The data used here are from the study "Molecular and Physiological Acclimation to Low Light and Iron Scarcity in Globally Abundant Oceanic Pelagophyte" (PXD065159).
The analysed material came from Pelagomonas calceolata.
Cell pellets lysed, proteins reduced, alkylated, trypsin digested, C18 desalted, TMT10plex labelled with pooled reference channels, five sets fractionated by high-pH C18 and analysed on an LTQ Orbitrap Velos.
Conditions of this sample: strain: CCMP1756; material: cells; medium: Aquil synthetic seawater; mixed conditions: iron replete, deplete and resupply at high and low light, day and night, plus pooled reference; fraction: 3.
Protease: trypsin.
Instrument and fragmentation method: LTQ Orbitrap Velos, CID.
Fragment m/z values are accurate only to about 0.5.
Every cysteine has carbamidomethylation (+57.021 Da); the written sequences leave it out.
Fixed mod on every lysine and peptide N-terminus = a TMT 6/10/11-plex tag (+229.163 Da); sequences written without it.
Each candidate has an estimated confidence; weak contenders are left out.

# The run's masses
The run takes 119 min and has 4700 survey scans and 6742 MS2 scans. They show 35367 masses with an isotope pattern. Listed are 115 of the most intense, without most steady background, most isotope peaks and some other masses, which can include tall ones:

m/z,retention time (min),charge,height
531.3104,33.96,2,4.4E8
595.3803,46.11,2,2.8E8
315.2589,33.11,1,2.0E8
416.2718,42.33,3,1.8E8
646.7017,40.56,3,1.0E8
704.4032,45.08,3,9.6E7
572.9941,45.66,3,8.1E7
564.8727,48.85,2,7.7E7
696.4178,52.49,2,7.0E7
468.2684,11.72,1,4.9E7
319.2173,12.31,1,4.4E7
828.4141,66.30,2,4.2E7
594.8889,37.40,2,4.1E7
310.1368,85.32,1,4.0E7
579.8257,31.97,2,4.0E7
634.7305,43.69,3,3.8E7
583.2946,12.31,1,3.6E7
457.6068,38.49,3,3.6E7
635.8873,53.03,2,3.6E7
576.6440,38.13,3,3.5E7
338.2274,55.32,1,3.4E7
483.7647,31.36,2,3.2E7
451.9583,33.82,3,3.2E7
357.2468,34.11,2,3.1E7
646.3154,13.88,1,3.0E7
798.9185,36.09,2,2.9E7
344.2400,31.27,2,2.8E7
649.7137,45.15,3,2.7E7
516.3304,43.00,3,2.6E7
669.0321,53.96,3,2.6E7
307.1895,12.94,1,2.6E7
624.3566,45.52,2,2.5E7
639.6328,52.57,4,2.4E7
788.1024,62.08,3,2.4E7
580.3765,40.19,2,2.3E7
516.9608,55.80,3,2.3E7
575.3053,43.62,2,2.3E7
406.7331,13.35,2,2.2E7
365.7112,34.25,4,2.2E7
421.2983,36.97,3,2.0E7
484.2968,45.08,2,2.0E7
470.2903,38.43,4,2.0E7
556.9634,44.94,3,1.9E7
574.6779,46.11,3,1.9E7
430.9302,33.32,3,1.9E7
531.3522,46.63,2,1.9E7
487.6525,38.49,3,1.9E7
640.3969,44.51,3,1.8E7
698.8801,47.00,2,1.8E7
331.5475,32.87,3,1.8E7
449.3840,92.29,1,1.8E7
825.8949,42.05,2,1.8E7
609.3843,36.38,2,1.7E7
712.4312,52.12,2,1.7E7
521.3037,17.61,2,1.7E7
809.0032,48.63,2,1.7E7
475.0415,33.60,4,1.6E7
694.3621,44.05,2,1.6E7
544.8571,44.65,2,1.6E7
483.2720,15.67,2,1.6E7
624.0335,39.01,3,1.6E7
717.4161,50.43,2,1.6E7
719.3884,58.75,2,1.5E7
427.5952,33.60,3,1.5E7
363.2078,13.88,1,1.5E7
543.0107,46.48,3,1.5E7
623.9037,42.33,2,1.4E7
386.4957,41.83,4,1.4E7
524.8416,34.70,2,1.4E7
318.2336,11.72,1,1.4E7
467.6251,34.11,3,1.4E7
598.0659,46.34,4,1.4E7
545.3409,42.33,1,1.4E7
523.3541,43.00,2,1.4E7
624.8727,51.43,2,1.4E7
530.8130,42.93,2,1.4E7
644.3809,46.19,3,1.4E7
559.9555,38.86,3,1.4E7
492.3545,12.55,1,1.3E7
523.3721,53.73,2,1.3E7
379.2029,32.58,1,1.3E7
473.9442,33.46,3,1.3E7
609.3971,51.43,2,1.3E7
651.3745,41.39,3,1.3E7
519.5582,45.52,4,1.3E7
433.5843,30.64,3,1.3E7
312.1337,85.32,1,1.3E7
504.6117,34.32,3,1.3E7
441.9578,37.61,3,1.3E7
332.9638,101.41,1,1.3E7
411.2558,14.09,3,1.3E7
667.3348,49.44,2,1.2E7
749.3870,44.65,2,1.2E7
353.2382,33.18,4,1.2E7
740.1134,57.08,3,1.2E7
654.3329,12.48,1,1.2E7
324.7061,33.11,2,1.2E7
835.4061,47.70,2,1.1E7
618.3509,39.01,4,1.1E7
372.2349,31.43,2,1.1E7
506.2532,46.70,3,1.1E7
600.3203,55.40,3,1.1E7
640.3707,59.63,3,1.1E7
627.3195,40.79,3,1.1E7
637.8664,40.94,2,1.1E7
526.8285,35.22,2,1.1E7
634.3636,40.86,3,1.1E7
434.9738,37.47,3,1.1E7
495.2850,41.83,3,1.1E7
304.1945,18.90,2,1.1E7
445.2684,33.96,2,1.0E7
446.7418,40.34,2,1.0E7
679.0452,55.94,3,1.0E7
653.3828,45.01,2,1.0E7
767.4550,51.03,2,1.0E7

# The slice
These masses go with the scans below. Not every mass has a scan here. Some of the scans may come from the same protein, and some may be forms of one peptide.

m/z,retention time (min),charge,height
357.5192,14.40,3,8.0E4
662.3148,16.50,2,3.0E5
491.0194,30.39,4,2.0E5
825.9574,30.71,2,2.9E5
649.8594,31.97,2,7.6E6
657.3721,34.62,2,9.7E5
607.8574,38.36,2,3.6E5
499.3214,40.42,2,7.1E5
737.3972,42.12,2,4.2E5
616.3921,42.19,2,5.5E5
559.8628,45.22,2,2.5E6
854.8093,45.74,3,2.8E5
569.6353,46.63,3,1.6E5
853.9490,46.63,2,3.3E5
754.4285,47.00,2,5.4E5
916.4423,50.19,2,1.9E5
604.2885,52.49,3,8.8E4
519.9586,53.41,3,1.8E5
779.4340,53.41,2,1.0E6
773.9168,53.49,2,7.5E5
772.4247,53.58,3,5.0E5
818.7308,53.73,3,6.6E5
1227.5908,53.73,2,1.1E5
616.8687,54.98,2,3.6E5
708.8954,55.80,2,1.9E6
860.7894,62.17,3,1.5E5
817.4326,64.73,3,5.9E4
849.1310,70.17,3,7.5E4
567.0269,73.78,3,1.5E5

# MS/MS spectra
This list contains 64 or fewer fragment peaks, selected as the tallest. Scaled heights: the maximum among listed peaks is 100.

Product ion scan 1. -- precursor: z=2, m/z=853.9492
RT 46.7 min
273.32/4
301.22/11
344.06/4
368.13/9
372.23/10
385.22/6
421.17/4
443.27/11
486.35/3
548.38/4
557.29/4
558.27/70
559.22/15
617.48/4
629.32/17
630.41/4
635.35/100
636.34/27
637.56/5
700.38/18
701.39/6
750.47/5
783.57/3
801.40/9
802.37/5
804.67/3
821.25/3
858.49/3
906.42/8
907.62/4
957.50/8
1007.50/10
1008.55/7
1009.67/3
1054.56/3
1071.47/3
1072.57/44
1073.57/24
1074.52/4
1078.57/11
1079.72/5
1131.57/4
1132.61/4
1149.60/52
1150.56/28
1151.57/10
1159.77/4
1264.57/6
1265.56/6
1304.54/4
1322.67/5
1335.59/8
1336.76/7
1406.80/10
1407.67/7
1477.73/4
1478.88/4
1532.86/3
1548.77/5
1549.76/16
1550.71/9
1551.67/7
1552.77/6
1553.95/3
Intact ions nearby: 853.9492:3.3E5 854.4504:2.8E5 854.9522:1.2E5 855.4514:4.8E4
Explained peaks:
385.22  y3
548.38  y4
635.35  y5
750.47  y6
906.42  y8
1007.50  y9
1078.57  y10
1149.60  y11
1264.57  y12
1335.59  y13
1406.80  y14
301.22  b1
372.23  b2
443.27  b3
558.27  b4
629.32  b5
700.38  b6
801.40  b7
858.49  b8
957.50  b9
1072.57  b10
1322.67  b12
1532.86  b14
368.13  y3-NH3
1132.61  y11-NH3
1054.56  b10-H2O
1304.54  b12-H2O
273.32  a1
559.22  b4 M+1
630.41  b5 M+1
636.34  y5 M+1
701.39  b6 M+1
802.37  b7 M+1
1008.55  y9 M+1
1073.57  b10 M+1
1079.72  y10 M+1
1150.56  y11 M+1
1265.56  y12 M+1
1336.76  y13 M+1
1407.67  y14 M+1
Best match: AAADAATGVDSYPLR - high, 99%
From: T-complex protein 1 subunit gamma (PECAL_6P14280, A0A8J2X7E5)

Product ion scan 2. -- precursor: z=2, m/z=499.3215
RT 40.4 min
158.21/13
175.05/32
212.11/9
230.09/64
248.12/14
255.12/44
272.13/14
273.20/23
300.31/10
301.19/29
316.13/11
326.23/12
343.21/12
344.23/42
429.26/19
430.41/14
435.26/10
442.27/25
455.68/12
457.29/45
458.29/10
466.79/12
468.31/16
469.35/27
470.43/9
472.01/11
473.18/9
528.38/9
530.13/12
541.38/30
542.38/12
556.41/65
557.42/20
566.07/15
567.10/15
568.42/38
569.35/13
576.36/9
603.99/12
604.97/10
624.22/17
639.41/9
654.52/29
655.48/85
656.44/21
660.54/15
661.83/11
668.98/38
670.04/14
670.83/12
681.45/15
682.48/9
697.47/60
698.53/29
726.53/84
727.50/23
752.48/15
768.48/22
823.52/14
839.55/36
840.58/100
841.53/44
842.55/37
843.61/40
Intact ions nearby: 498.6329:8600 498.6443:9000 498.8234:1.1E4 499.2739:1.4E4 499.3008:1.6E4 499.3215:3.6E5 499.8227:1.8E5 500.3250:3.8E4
Explained peaks:
175.05  y1
272.13  y2
343.21  y3
442.27  y4
541.38  y5
654.52  y6
344.23  b1
457.29  b2
556.41  b3
655.48  b4
726.53  b5
823.52  b6
326.23  y3-NH3
429.26  a2
528.38  a3
458.29  b2 M+1
542.38  y5 M+1
557.42  b3 M+1
656.44  b4 M+1
727.50  b5 M+1
Best match: NLVVAPR - fairly high, 90%
From: PAP-associated domain-containing protein (PCAL00307_LOCUS19393, A0A7S4A5C0)

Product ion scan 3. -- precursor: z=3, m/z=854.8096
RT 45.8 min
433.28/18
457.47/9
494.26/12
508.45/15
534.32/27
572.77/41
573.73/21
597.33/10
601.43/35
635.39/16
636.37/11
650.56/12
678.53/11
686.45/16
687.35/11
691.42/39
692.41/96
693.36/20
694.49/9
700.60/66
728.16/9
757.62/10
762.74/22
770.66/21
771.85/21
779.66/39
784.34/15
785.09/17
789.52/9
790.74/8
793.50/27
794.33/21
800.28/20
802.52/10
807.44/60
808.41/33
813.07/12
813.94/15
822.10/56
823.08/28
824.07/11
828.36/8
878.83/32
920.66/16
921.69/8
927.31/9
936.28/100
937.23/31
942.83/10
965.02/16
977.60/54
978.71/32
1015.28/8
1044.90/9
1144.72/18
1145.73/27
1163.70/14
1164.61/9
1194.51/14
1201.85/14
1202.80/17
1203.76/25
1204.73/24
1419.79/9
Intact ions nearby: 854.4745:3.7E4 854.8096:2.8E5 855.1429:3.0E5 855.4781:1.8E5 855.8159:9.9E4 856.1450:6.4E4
Explained peaks:
433.28  y2
534.32  y3
635.39  y4
692.41  y5
807.44  y6
920.66  y7
977.60  y8
1163.70  y9
508.45  b5^2+
1144.72  b6
572.77  b6^2+
1201.85  b7
601.43  b7^2+
700.60  b9^2+
793.50  b10^2+
822.10  b11^2+
878.83  b12^2+
936.28  b13^2+
1015.28  b15^2+
789.52  y6-H2O
691.42  b9-H2O^2+
813.07  b11-H2O^2+
693.36  y5 M+1
808.41  y6 M+1
921.69  y7 M+1
978.71  y8 M+1
1164.61  y9 M+1
Best match: AKQQTEGPTWGIDGTTGK - high, 99%
From: T-complex protein 1 subunit gamma (PECAL_6P14280, A0A8J2X7E5)

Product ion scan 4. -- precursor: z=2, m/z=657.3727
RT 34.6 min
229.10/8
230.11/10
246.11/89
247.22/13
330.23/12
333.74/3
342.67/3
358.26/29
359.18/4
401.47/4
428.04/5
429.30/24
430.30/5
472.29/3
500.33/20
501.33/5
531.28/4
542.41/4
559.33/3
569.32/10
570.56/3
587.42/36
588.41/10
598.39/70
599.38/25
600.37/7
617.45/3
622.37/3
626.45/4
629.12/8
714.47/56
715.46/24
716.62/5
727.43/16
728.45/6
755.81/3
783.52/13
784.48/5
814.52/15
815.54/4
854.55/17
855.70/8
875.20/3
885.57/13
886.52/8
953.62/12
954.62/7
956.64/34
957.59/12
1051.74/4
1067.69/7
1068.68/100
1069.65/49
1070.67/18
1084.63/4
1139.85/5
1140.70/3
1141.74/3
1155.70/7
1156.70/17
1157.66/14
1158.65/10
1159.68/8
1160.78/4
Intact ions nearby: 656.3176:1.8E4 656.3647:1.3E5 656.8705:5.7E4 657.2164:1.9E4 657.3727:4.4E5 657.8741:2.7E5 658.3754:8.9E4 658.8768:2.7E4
Explained peaks:
246.11  y2
531.28  y5
727.43  y7
814.52  y8
885.57  y9
956.64  y10
358.26  b1
429.30  b2
500.33  b3
587.42  b4
783.52  b6
854.55  b7
953.62  b8
1068.68  b9
229.10  y2-NH3
569.32  b4-H2O
1051.74  b9-NH3
330.23  a1
401.47  a2
472.29  a3
559.33  a4
359.18  b1 M+1
430.30  b2 M+1
501.33  b3 M+1
588.41  b4 M+1
728.45  y7 M+1
784.48  b6 M+1
815.54  y8 M+1
855.70  b7 M+1
886.52  y9 M+1
954.62  b8 M+1
957.59  y10 M+1
1069.65  b9 M+1
Best match: QAASPVAVDAR - high, 99%
From: Uncharacterized protein (PCAL00307_LOCUS19518, A0A7S4A5G4)

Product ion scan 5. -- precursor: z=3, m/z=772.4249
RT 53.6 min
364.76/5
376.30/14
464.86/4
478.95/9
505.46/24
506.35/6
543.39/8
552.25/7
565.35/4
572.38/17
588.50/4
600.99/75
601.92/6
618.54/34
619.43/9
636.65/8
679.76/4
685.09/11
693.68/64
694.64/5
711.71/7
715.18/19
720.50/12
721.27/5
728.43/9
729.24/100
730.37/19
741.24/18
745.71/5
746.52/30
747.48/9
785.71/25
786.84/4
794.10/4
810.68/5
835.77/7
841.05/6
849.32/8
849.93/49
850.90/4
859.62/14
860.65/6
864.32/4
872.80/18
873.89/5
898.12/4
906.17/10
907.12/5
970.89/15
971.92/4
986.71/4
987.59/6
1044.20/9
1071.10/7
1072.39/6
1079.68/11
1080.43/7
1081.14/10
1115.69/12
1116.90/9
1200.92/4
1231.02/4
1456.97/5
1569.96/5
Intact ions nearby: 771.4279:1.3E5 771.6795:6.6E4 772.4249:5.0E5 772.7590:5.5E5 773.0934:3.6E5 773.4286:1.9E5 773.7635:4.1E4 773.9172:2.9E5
Explained peaks:
376.30  y1
505.46  y2
618.54  y3
746.52  y4
859.62  y5
1115.69  y8
872.80  y13^2+
986.71  y15^2+
572.38  b3
478.95  b6^2+
543.39  b7^2+
600.99  b8^2+
636.65  b9^2+
693.68  b10^2+
729.24  b11^2+
1569.96  b12
849.93  b13^2+
906.17  b14^2+
970.89  b15^2+
728.43  b4 or y4-H2O
785.71  b12^2+ or y12-H2O^2+
506.35  y2 M+1
619.43  y3 M+1
747.48  y4 M+1
860.65  y5 M+1
Best match: NLDRVEEDANAIQLEK - high, 99%
From: Uncharacterized protein (PECAL_2P19200, A0A8J2WWP8)

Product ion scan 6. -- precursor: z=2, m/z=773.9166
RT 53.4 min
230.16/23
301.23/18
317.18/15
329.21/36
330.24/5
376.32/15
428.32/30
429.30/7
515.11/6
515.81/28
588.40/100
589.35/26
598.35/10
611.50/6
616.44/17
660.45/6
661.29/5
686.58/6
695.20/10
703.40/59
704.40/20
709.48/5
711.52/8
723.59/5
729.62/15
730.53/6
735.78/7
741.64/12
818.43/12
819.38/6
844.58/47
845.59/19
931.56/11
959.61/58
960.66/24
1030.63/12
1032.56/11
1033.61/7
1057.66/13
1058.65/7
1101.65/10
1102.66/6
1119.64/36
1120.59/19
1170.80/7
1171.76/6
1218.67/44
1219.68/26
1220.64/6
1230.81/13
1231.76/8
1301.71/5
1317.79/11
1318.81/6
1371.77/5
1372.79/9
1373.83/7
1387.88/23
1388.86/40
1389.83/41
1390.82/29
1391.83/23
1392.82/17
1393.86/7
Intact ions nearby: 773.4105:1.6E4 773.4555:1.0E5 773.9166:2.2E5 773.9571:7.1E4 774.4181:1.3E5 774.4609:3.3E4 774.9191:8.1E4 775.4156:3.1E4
Explained peaks:
317.18  y3
588.40  y6
703.40  y7
818.43  y8
931.56  y9
1032.56  y10
1119.64  y11
1218.67  y12
329.21  b1
428.32  b2
616.44  b4
729.62  b5
844.58  b6
959.61  b7
1030.63  b8
1101.65  b9
1230.81  b10
1301.71  b11
1372.79  b12
598.35  b4-H2O
711.52  b5-H2O
301.23  a1
589.35  y6 M+1
704.40  y7 M+1
730.53  b5 M+1
819.38  y8 M+1
845.59  b6 M+1
960.66  b7 M+1
1033.61  y10 M+1
1120.59  y11 M+1
1219.68  y12 M+1
1231.76  b10 M+1
1373.83  b12 M+1
Best match: VVSTLDDAAEAAR - high, 99%
From: Uncharacterized protein (PECAL_5P07260, A0A8J2X0T2)

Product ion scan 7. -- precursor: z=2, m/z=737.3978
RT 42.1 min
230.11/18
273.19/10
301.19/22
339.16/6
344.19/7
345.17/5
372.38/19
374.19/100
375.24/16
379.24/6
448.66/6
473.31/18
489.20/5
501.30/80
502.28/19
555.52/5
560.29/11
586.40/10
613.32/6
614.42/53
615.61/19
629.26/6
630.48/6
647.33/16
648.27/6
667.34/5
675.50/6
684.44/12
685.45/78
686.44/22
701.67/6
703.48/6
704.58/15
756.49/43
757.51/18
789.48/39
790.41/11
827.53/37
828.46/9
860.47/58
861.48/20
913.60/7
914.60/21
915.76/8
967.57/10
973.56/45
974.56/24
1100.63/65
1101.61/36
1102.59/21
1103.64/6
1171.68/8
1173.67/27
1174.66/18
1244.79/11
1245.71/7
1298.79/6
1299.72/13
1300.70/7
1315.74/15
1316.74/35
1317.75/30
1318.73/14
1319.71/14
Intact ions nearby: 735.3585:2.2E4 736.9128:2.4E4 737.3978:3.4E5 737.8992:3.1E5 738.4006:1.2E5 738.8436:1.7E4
Explained peaks:
374.19  y3
489.20  y4
560.29  y5
647.33  y6
789.48  y8
860.47  y9
973.56  y10
1102.59  y11
1173.67  y12
301.19  b1
372.38  b2
501.30  b3
614.42  b4
685.45  b5
756.49  b6
827.53  b7
914.60  b8
1100.63  b10
1171.68  b11
1299.72  b12
629.26  y6-H2O
630.48  y6-NH3
667.34  b5-H2O
967.57  b9-H2O
273.19  a1
344.19  a2
473.31  a3
586.40  a4
375.24  y3 M+1
502.28  b3 M+1
615.61  b4 M+1
648.27  y6 M+1
686.44  b5 M+1
757.51  b6 M+1
790.41  y8 M+1
828.46  b7 M+1
861.48  y9 M+1
915.76  b8 M+1
974.56  y10 M+1
1101.61  b10 M+1
1103.64  y11 M+1
1174.66  y12 M+1
1300.70  b12 M+1
Best match: AAELAAASADAQR - high, 99%
From: NUA/TPR/MLP1-2-like domain-containing protein (PECAL_3P24240, A0A8J2SI50)

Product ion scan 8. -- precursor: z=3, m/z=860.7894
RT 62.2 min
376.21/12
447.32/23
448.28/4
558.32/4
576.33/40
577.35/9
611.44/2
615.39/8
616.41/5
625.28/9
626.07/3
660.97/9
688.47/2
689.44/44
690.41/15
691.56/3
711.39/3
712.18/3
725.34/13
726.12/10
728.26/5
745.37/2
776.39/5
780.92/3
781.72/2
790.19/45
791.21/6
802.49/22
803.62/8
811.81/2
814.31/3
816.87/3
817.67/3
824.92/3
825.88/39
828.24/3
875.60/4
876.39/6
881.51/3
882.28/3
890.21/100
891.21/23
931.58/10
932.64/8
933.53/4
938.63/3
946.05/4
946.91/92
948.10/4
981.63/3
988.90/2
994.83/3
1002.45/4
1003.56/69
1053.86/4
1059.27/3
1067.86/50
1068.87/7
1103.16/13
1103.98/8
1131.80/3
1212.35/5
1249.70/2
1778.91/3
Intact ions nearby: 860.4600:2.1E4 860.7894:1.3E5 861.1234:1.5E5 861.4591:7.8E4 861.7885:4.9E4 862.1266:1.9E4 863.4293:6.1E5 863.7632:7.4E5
Explained peaks:
376.21  y1
447.32  y2
576.33  y3
689.44  y4
802.49  y5
931.58  y6
824.92  y13^2+
615.39  b3
875.60  b5
1249.70  b9
625.28  b9^2+
660.97  b10^2+
725.34  b11^2+
790.19  b12^2+
825.88  b13^2+
1778.91  b14
890.21  b14^2+
946.91  b15^2+
1067.86  b17^2+
1103.16  b18^2+
558.32  y3-H2O
711.39  b4-NH3
448.28  y2 M+1
577.35  y3 M+1
690.41  y4 M+1
803.62  y5 M+1
Best match: RNDIFGSTEAEEAEILEAK - high, 99%
From: Splicing factor 3A subunit 1 (PECAL_3P07790, A0A8J2SH94)

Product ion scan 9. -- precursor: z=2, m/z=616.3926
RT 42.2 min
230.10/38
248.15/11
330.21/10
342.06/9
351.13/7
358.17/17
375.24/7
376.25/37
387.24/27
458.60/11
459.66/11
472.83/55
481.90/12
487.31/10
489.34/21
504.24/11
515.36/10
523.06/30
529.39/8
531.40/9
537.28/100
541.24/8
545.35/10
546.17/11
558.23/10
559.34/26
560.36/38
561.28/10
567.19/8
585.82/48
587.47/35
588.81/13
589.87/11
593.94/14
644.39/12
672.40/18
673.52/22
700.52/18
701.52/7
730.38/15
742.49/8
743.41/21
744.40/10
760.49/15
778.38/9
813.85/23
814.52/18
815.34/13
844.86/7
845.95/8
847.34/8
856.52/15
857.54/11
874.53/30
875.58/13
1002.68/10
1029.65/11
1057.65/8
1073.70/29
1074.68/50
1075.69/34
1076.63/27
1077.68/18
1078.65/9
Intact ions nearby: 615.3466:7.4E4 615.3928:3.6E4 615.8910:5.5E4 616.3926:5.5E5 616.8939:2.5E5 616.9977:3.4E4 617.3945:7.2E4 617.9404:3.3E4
Explained peaks:
376.25  y1
489.34  y2
560.36  y3
673.52  y4
760.49  y5
874.53  y6
358.17  b1
559.34  b3
672.40  b4
743.41  b5
856.52  b6
742.49  y5-H2O
541.24  b3-H2O
330.21  a1
644.39  a4
561.28  y3 M+1
744.40  b5 M+1
875.58  y6 M+1
Best match: QNSIALK - high, 99%
From: Transmembrane protein (PECAL_2P00610, A0A8J2S907)

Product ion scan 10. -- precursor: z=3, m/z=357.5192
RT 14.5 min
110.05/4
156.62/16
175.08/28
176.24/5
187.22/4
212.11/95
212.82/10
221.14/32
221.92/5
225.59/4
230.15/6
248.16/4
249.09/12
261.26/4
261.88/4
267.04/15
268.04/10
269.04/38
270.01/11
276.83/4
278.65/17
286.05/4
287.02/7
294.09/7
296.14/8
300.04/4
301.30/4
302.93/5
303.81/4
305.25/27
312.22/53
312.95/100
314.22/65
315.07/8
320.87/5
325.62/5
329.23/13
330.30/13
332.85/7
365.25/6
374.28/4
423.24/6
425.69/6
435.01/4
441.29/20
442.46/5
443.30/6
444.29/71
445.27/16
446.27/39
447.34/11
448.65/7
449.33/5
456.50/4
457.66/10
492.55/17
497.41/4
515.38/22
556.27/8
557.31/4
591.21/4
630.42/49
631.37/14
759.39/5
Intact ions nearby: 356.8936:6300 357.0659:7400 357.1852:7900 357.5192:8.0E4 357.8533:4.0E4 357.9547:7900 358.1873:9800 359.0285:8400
Explained peaks:
175.08  y1
312.22  y2
156.62  y2^2+
441.29  y3
221.14  y3^2+
556.27  y4
278.65  y4^2+
314.22  y5^2+
329.23  b1
444.29  b2
515.38  b3
630.42  b4
759.39  b5
423.24  y3-H2O
305.25  y5-H2O^2+
497.41  b3-H2O
301.30  a1
110.05  immonium H
442.46  y3 M+1
445.27  b2 M+1
557.31  y4 M+1
631.37  b4 M+1
Best match: VDADEHR - high, 99%
From: NUA/TPR/MLP1-2-like domain-containing protein (PECAL_3P24240, A0A8J2SI50)

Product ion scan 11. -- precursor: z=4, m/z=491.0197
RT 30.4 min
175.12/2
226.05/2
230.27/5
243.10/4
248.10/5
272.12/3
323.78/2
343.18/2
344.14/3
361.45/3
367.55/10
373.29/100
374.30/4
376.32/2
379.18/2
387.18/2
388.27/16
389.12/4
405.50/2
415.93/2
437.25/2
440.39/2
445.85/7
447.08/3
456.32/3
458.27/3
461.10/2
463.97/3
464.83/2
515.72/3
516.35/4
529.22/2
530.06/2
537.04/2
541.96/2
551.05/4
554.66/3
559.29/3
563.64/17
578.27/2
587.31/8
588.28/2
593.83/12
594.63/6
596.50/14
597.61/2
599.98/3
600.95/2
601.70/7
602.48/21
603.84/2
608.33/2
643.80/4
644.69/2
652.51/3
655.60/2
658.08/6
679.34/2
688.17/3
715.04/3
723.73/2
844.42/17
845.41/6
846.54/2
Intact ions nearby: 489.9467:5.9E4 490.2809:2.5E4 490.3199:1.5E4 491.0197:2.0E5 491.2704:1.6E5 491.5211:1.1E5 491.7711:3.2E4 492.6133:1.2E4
Explained peaks:
175.12  y1
373.29  y7^3+
388.27  b2
516.35  b3
587.31  b4
844.42  b7
593.83  b10^2+
596.50  b13^3+
272.12  y2-NH3
367.55  y7-H2O^3+ or y7-NH3^3+
389.12  b2 M+1
588.28  b4 M+1
845.41  b7 M+1
Best match: ASQAAADARDEKNR - high, 99%
From: NUA/TPR/MLP1-2-like domain-containing protein (PECAL_3P24240, A0A8J2SI50)

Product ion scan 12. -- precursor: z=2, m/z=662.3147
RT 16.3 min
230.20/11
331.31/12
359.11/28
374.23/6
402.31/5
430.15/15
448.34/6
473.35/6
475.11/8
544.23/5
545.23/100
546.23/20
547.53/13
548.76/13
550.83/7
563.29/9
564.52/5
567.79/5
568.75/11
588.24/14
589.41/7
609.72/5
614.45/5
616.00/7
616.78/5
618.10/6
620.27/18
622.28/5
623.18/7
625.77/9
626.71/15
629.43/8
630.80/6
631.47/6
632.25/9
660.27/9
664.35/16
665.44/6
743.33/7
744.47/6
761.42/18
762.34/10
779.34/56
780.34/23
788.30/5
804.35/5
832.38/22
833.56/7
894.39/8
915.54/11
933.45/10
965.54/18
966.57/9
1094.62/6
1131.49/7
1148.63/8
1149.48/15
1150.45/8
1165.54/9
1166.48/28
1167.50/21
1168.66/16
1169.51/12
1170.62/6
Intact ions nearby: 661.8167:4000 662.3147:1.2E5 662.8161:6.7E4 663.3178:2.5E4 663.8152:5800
Explained peaks:
563.29  y5
664.35  y6
779.34  y7
894.39  y8
965.54  y9
359.11  b1
430.15  b2
545.23  b3
660.27  b4
761.42  b5
832.38  b6
933.45  b7
1149.48  b9
374.23  y3-NH3
743.33  b5-H2O
1131.49  b9-H2O
331.31  a1
402.31  a2
632.25  a4
804.35  a6
665.44  y6 M+1
780.34  y7 M+1
833.56  b6 M+1
966.57  y9 M+1
1150.45  b9 M+1
Best match: EADDTATSER - high, 99%
From: NUA/TPR/MLP1-2-like domain-containing protein (PECAL_3P24240, A0A8J2SI50)

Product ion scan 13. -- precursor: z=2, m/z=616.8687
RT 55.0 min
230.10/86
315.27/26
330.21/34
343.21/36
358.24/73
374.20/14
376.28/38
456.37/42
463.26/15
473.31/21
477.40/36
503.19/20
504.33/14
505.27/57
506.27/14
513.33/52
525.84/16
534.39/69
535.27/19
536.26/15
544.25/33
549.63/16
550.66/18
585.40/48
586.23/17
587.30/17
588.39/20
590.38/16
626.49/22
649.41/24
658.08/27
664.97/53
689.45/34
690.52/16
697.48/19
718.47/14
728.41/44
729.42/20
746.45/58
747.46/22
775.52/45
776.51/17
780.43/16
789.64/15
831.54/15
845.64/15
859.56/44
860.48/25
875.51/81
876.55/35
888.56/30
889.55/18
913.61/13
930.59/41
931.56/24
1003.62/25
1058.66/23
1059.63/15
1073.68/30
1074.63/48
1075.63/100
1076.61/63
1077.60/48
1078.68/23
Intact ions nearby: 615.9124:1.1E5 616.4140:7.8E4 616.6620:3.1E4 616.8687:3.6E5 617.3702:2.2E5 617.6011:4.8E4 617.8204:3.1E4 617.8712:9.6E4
Explained peaks:
374.20  y3
544.25  y5
728.41  y7
875.51  y8
358.24  b1
505.27  b2
689.45  b4
746.45  b5
859.56  b6
930.59  b7
1058.66  b8
913.61  b7-NH3
330.21  a1
477.40  a2
590.38  a3
718.47  a5
831.54  a6
506.27  b2 M+1
690.52  b4 M+1
747.46  b5 M+1
860.48  b6 M+1
876.55  y8 M+1
931.56  b7 M+1
1059.63  b8 M+1
Best match: QFLAGLAQR - high, 99%
From: Splicing factor 3A subunit 1 (PECAL_3P07790, A0A8J2SH94)

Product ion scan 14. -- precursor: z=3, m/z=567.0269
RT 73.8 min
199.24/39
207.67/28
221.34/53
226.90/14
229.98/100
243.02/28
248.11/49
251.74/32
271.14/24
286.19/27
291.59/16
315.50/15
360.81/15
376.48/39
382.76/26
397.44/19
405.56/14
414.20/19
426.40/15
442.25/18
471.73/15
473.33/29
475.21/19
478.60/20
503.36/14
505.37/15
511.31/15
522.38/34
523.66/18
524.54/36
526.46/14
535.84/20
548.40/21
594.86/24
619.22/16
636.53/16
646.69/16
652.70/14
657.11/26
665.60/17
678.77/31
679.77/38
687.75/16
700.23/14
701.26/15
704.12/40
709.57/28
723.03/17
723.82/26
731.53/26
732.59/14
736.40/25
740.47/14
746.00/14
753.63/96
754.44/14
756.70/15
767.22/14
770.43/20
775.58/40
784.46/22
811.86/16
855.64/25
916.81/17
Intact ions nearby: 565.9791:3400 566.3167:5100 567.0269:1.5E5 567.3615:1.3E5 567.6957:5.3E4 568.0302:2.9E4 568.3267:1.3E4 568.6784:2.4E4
Explained peaks: no ion series assigned
Best match: no reliable match

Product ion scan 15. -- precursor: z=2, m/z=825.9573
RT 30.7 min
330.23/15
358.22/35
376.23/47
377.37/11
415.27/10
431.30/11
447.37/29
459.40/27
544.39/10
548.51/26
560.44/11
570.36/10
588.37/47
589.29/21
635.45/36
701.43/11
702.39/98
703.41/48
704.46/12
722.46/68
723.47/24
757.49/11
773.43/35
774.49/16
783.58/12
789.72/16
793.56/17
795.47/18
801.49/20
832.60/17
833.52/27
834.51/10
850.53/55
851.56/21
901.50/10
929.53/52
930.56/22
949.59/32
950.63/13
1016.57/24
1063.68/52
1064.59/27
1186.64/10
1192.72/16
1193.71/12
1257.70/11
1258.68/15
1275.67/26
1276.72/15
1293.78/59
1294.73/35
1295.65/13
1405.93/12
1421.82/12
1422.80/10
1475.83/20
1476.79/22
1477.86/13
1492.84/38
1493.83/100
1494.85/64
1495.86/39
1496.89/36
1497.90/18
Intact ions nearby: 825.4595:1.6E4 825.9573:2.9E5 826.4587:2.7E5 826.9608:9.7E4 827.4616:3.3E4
Explained peaks:
376.23  y1
447.37  y2
548.51  y3
635.45  y4
722.46  y5
850.53  y6
949.59  y7
1063.68  y8
1192.72  y9
1293.78  y10
358.22  b1
459.40  b2
588.37  b3
702.39  b4
801.49  b5
929.53  b6
1016.57  b7
1275.67  b10
833.52  y6-NH3
570.36  b3-H2O
1186.64  b9-H2O
1257.70  b10-H2O
1258.68  b10-NH3
330.23  a1
431.30  a2
560.44  a3
901.50  a6
377.37  y1 M+1
589.29  b3 M+1
703.41  b4 M+1
723.47  y5 M+1
834.51  y6-NH3 M+1
851.56  y6 M+1
930.56  b6 M+1
950.63  y7 M+1
1064.59  y8 M+1
1193.71  y9 M+1
1294.73  y10 M+1
Best match: QTENVQSSTAK - high, 99%
From: Uncharacterized protein (PECAL_2P19200, A0A8J2WWP8)

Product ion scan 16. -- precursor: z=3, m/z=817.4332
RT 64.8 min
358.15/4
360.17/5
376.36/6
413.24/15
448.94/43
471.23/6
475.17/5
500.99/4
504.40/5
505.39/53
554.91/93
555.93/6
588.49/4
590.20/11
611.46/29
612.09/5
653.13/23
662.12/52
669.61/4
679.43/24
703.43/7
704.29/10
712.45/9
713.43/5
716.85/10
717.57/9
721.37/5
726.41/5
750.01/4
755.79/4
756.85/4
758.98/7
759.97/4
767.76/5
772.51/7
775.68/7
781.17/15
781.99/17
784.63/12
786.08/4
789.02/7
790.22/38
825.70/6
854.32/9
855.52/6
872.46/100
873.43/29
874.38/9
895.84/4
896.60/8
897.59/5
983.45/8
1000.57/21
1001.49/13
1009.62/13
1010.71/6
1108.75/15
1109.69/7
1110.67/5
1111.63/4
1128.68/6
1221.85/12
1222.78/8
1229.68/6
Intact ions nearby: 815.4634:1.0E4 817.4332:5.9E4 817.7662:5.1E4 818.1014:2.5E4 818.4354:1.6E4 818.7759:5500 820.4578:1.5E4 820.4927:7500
Explained peaks:
360.17  y3
590.20  y5
704.29  y6
872.46  y8
1000.57  y9
1128.68  y10
1229.68  y11
721.37  y13^2+
712.45  b6
896.60  b8
448.94  b8^2+
1009.62  b9
505.39  b9^2+
1108.75  b10
554.91  b10^2+
1221.85  b11
611.46  b11^2+
662.12  b12^2+
790.22  b14^2+
983.45  y9-NH3
653.13  b12-H2O^2+
781.17  b14-H2O^2+
713.43  b6 M+1
873.43  y8 M+1
897.59  b8 M+1
1001.49  y9 M+1
1010.71  b9 M+1
1109.69  b10 M+1
1222.78  b11 M+1
Best match: APGADALALVLTQQPANDDGQR - high, 99%
From: Myb-like domain-containing protein (PECAL_3P08170, A0A8J2SNZ7)

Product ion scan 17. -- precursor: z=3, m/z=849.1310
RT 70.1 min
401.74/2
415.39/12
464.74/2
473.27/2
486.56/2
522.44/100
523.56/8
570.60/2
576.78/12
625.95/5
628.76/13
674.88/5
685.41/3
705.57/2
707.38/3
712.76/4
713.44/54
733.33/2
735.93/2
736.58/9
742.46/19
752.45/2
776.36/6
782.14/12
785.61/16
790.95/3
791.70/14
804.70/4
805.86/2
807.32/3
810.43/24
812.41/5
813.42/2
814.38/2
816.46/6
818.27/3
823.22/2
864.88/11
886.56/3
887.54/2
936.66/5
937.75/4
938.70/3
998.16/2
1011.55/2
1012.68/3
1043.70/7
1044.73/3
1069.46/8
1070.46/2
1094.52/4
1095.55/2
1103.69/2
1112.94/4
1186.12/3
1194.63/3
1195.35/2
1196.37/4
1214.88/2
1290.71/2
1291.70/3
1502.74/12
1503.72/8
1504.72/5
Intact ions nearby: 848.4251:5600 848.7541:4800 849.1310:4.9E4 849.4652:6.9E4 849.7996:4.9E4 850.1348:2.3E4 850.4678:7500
Explained peaks:
818.27  y7
1290.71  y9
1502.74  y11
415.39  b3^2+
1043.70  b5
522.44  b5^2+
628.76  b7^2+
864.88  b9^2+
576.78  b9^3+
1011.55  b11^2+
1069.46  b12^2+
713.44  b12^3+
742.46  b13^3+
1186.12  b14^2+
810.43  b15^3+
1103.69  b13-H2O^2+
1044.73  b5 M+1
1503.72  y11 M+1
Best match: KLEVDPDKDFFDSFGV - high, 99%
From: Arf-GAP domain-containing protein (PECAL_4P18940, A0A8J2SUG8)

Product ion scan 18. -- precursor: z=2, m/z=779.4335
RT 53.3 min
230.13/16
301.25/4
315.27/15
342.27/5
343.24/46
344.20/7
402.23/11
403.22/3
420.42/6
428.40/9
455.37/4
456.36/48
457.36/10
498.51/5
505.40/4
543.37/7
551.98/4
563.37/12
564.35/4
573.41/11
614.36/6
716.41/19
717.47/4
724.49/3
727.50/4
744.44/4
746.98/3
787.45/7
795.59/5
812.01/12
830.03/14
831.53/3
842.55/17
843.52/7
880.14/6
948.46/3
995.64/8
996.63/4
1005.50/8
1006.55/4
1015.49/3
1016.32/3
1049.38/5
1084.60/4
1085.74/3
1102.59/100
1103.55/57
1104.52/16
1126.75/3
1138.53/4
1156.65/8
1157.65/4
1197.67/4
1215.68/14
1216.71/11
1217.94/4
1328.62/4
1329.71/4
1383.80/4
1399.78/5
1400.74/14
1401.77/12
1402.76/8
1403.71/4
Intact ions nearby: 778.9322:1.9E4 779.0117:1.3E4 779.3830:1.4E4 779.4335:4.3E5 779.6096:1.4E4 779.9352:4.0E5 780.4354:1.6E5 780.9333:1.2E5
Explained peaks:
563.37  y5
948.46  y10
1005.50  y11
1102.59  y12
551.98  y12^2+
1215.68  y13
343.24  b1
456.36  b2
724.49  b6
795.59  b7
995.64  b9
1126.75  b10
1383.80  b13
1084.60  y12-H2O
315.27  a1
428.40  a2
457.36  b2 M+1
564.35  y5 M+1
996.63  b9 M+1
1006.55  y11 M+1
1103.55  y12 M+1
1216.71  y13 M+1
Best match: LLPGGGAAEMAVSR - high, 99%
From: T-complex protein 1 subunit gamma (PECAL_6P14280, A0A8J2X7E5)

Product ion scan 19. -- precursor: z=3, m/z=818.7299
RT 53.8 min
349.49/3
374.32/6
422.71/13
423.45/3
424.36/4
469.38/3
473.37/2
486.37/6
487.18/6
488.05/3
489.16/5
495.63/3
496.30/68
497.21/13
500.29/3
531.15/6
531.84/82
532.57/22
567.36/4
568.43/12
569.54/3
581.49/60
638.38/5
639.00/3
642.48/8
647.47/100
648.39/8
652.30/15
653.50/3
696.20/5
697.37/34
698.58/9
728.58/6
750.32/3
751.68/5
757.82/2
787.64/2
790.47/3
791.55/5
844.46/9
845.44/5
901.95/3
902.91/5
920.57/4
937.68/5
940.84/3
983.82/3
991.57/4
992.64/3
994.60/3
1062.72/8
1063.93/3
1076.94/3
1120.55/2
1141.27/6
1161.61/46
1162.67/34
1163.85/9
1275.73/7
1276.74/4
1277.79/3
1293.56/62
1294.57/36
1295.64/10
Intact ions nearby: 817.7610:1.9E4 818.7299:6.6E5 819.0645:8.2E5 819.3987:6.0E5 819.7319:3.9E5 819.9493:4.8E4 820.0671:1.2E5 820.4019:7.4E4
Explained peaks:
374.32  y3
489.16  y4
652.30  y5
1293.56  y12
647.47  y12^2+
568.43  b4
697.37  b5
844.46  b6
422.71  b6^2+
991.57  b7
496.30  b7^2+
531.84  b8^2+
1161.61  b9
581.49  b9^2+
901.95  b16^2+
790.47  y7-H2O
569.54  b4 M+1
845.44  b6 M+1
1162.67  b9 M+1
1294.57  y12 M+1
Best match: APAVEFM[Oxidation]AVPSDGEGVYDAQR - high, 99%
From: 60S ribosomal protein L13 (PCAL00307_LOCUS21707, A0A7S4A7F1)

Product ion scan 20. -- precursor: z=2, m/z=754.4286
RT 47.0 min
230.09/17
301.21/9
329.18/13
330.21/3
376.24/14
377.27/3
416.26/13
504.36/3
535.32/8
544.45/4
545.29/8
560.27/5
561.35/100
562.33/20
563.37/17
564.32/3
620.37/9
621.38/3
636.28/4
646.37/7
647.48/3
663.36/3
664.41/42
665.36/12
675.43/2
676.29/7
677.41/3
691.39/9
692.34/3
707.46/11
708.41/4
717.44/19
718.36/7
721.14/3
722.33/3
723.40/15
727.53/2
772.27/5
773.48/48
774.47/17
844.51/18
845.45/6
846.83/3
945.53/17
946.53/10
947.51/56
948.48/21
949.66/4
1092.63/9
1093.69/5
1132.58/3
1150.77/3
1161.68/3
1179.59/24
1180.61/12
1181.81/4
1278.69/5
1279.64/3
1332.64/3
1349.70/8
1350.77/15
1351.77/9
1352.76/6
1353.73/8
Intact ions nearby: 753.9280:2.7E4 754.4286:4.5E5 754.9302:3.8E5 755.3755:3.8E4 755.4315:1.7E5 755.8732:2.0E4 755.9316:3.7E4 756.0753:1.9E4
Explained peaks:
376.24  y1
504.36  y2
561.35  y3
676.29  y4
773.48  y5
844.51  y6
945.53  y7
1092.63  y8
1179.59  y9
329.18  b1
416.26  b2
563.37  b3
664.41  b4
947.51  b7
1132.58  b9
1161.68  y9-H2O
545.29  b3-H2O
646.37  b4-H2O
717.44  b5-H2O
301.21  a1
535.32  a3
707.46  a5
377.27  y1 M+1
562.33  y3 M+1
564.32  b3 M+1
647.48  b4-H2O M+1
665.36  b4 M+1
677.41  y4 M+1
718.36  b5-H2O M+1
774.47  y5 M+1
845.45  y6 M+1
946.53  y7 M+1
948.48  b7 M+1
1093.69  y8 M+1
1180.61  y9 M+1
Best match: VSFTAPDGQK - high, 99%
From: PAP-associated domain-containing protein (PCAL00307_LOCUS19393, A0A7S4A5C0)

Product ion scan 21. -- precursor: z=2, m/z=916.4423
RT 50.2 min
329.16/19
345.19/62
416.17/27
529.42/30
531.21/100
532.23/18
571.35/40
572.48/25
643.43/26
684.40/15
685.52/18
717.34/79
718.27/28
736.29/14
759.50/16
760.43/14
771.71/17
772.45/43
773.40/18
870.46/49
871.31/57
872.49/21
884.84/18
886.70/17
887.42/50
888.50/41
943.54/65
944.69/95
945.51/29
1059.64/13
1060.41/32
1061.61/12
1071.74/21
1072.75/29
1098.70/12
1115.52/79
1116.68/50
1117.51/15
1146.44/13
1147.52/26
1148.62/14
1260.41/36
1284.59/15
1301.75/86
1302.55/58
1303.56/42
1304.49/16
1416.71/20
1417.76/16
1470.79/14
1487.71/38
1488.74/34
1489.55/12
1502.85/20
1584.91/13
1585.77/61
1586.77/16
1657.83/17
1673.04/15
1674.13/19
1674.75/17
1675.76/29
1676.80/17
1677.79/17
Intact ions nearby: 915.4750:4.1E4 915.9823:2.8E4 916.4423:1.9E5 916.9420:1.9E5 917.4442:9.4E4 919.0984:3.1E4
Explained peaks:
345.19  y3
531.21  y5
717.34  y7
1060.41  y10
1303.56  y12
1416.71  y13
416.17  b1
529.42  b2
643.43  b3
772.45  b4
1115.52  b7
1487.71  b11
1657.83  b13
1284.59  b9-NH3
532.23  y5 M+1
718.27  y7 M+1
773.40  b4 M+1
1061.61  y10 M+1
1116.68  b7 M+1
1304.49  y12 M+1
1417.76  y13 M+1
1488.74  b11 M+1
Best match: WLNENNDADADAVR - high, 99%
From: Heat shock protein 70 (PECAL_3P04340, A0A8J2SDB1)

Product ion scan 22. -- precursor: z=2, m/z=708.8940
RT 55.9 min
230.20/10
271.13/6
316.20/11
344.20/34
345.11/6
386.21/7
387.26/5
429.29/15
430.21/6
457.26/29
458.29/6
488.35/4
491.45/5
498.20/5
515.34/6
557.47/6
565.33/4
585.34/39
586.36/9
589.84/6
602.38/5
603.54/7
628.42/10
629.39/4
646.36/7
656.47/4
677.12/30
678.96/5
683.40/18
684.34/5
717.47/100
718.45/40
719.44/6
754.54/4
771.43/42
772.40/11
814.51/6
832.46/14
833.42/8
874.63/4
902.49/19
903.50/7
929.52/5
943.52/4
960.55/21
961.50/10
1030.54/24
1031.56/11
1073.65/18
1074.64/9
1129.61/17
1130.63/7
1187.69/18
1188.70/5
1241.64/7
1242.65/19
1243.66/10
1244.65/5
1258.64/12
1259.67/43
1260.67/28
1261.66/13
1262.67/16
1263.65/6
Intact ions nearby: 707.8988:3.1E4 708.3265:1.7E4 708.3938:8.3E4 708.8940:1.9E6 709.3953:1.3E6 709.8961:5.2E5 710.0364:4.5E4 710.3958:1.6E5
Explained peaks:
387.26  y3
515.34  y4
646.36  y5
717.47  y6
832.46  y7
960.55  y8
1073.65  y9
344.20  b1
457.26  b2
585.34  b3
771.43  b5
902.49  b6
1030.54  b7
1129.61  b8
1242.65  b9
271.13  y2-NH3
628.42  y5-H2O
814.51  y7-H2O
943.52  y8-NH3
683.40  b4-NH3
754.54  b5-NH3
316.20  a1
429.29  a2
557.47  a3
458.29  b2 M+1
586.36  b3 M+1
684.34  b4-NH3 M+1
718.45  y6 M+1
772.40  b5 M+1
833.42  y7 M+1
903.50  b6 M+1
961.50  y8 M+1
1031.56  b7 M+1
1074.64  y9 M+1
1130.63  b8 M+1
1243.66  b9 M+1
Best match: NLQDAMQVIR - high, 99%
From: T-complex protein 1 subunit gamma (PECAL_6P14280, A0A8J2X7E5)

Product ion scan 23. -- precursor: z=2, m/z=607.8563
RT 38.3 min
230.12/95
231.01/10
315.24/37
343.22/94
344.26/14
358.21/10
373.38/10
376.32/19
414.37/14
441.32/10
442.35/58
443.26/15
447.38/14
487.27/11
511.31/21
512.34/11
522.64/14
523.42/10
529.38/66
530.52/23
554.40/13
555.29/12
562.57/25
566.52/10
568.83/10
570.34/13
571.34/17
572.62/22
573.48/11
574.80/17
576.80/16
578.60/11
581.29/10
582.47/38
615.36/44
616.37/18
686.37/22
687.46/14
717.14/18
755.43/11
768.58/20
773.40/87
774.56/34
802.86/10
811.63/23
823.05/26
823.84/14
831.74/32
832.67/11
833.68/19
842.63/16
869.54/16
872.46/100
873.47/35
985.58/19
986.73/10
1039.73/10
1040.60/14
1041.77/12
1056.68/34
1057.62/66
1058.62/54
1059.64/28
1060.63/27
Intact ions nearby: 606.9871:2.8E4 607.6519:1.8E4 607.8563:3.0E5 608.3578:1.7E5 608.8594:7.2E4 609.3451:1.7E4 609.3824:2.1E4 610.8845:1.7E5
Explained peaks:
447.38  y5
615.36  y7
686.37  y8
773.40  y9
872.46  y10
343.22  b1
442.35  b2
529.38  b3
768.58  b6
869.54  b7
1040.60  b10
755.43  y9-H2O
511.31  b3-H2O
582.47  b4-H2O
315.24  a1
414.37  a2
443.26  b2 M+1
530.52  b3 M+1
616.37  y7 M+1
774.56  y9 M+1
873.47  y10 M+1
1041.77  b10 M+1
Best match: LVSAPATGGGR - high, 99%
From: N-acetyltransferase domain-containing protein (PECAL_6P17590, A0A8J2STV1)

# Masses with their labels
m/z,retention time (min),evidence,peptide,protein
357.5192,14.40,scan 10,VDADEHR,NUA/TPR/MLP1-2-like domain-containing protein (A0A8J2SI50)
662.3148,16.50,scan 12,EADDTATSER,NUA/TPR/MLP1-2-like domain-containing protein (A0A8J2SI50)
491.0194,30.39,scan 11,ASQAAADARDEKNR,NUA/TPR/MLP1-2-like domain-containing protein (A0A8J2SI50)
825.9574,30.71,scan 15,QTENVQSSTAK,Uncharacterized protein (A0A8J2WWP8)
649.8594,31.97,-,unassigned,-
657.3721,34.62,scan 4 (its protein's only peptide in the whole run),QAASPVAVDAR,Uncharacterized protein (A0A7S4A5G4) (rests on one peptide)
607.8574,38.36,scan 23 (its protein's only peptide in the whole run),LVSAPATGGGR,N-acetyltransferase domain-containing protein (A0A8J2STV1) (rests on one peptide)
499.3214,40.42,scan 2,NLVVAPR,PAP-associated domain-containing protein (A0A7S4A5C0)
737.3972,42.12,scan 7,AAELAAASADAQR,NUA/TPR/MLP1-2-like domain-containing protein (A0A8J2SI50)
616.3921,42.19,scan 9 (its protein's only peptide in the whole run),QNSIALK,Transmembrane protein (A0A8J2S907) (rests on one peptide)
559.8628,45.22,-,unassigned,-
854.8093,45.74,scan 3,AKQQTEGPTWGIDGTTGK,T-complex protein 1 subunit gamma (A0A8J2X7E5)
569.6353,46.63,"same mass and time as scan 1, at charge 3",AAADAATGVDSYPLR,T-complex protein 1 subunit gamma (A0A8J2X7E5)
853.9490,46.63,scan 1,AAADAATGVDSYPLR,T-complex protein 1 subunit gamma (A0A8J2X7E5)
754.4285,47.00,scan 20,VSFTAPDGQK,PAP-associated domain-containing protein (A0A7S4A5C0)
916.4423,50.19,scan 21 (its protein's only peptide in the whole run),WLNENNDADADAVR,Heat shock protein 70 (A0A8J2SDB1) (rests on one peptide)
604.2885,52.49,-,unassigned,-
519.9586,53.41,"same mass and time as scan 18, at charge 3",LLPGGGAAEMAVSR,T-complex protein 1 subunit gamma (A0A8J2X7E5)
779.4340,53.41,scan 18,LLPGGGAAEMAVSR,T-complex protein 1 subunit gamma (A0A8J2X7E5)
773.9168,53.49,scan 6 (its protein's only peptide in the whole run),VVSTLDDAAEAAR,Uncharacterized protein (A0A8J2X0T2) (rests on one peptide)
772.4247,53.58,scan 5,NLDRVEEDANAIQLEK,Uncharacterized protein (A0A8J2WWP8)
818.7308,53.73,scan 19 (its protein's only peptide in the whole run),APAVEFM[Oxidation]AVPSDGEGVYDAQR,60S ribosomal protein L13 (A0A7S4A7F1) (rests on one peptide)
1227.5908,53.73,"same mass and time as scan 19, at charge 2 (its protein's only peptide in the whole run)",APAVEFM[Oxidation]AVPSDGEGVYDAQR,60S ribosomal protein L13 (A0A7S4A7F1) (rests on one peptide)
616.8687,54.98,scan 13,QFLAGLAQR,Splicing factor 3A subunit 1 (A0A8J2SH94)
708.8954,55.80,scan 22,NLQDAMQVIR,T-complex protein 1 subunit gamma (A0A8J2X7E5)
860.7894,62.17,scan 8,RNDIFGSTEAEEAEILEAK,Splicing factor 3A subunit 1 (A0A8J2SH94)
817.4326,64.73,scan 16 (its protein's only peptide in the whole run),APGADALALVLTQQPANDDGQR,Myb-like domain-containing protein (A0A8J2SNZ7) (rests on one peptide)
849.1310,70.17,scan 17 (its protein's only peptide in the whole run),KLEVDPDKDFFDSFGV,Arf-GAP domain-containing protein (A0A8J2SUG8) (rests on one peptide)
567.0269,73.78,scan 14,unassigned,-

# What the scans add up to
- Scans 1, 3, 18 and 22: 4 peptides of T-complex protein 1 subunit gamma (PECAL_6P14280, A0A8J2X7E5). These scans cover residues 390-399, 407-420, 424-438 and 468-485 of its 532 residues.
- Scans 2 and 20: 2 peptides of PAP-associated domain-containing protein (PCAL00307_LOCUS19393, A0A7S4A5C0). These scans cover residues 253-262 and 884-890 of its 975 residues.
- Scans 5 and 15: 2 peptides of Uncharacterized protein (PECAL_2P19200, A0A8J2WWP8). These scans cover residues 57-72 and 511-521 of its 873 residues.
- Scans 7, 10, 11 and 12: 4 peptides of NUA/TPR/MLP1-2-like domain-containing protein (PECAL_3P24240, A0A8J2SI50). These scans cover residues 92-104, 722-731, 1235-1241 and 1261-1274 of its 1591 residues.
- Scans 8 and 13: 2 peptides of Splicing factor 3A subunit 1 (PECAL_3P07790, A0A8J2SH94). These scans cover residues 178-186 and 409-427 of its 693 residues.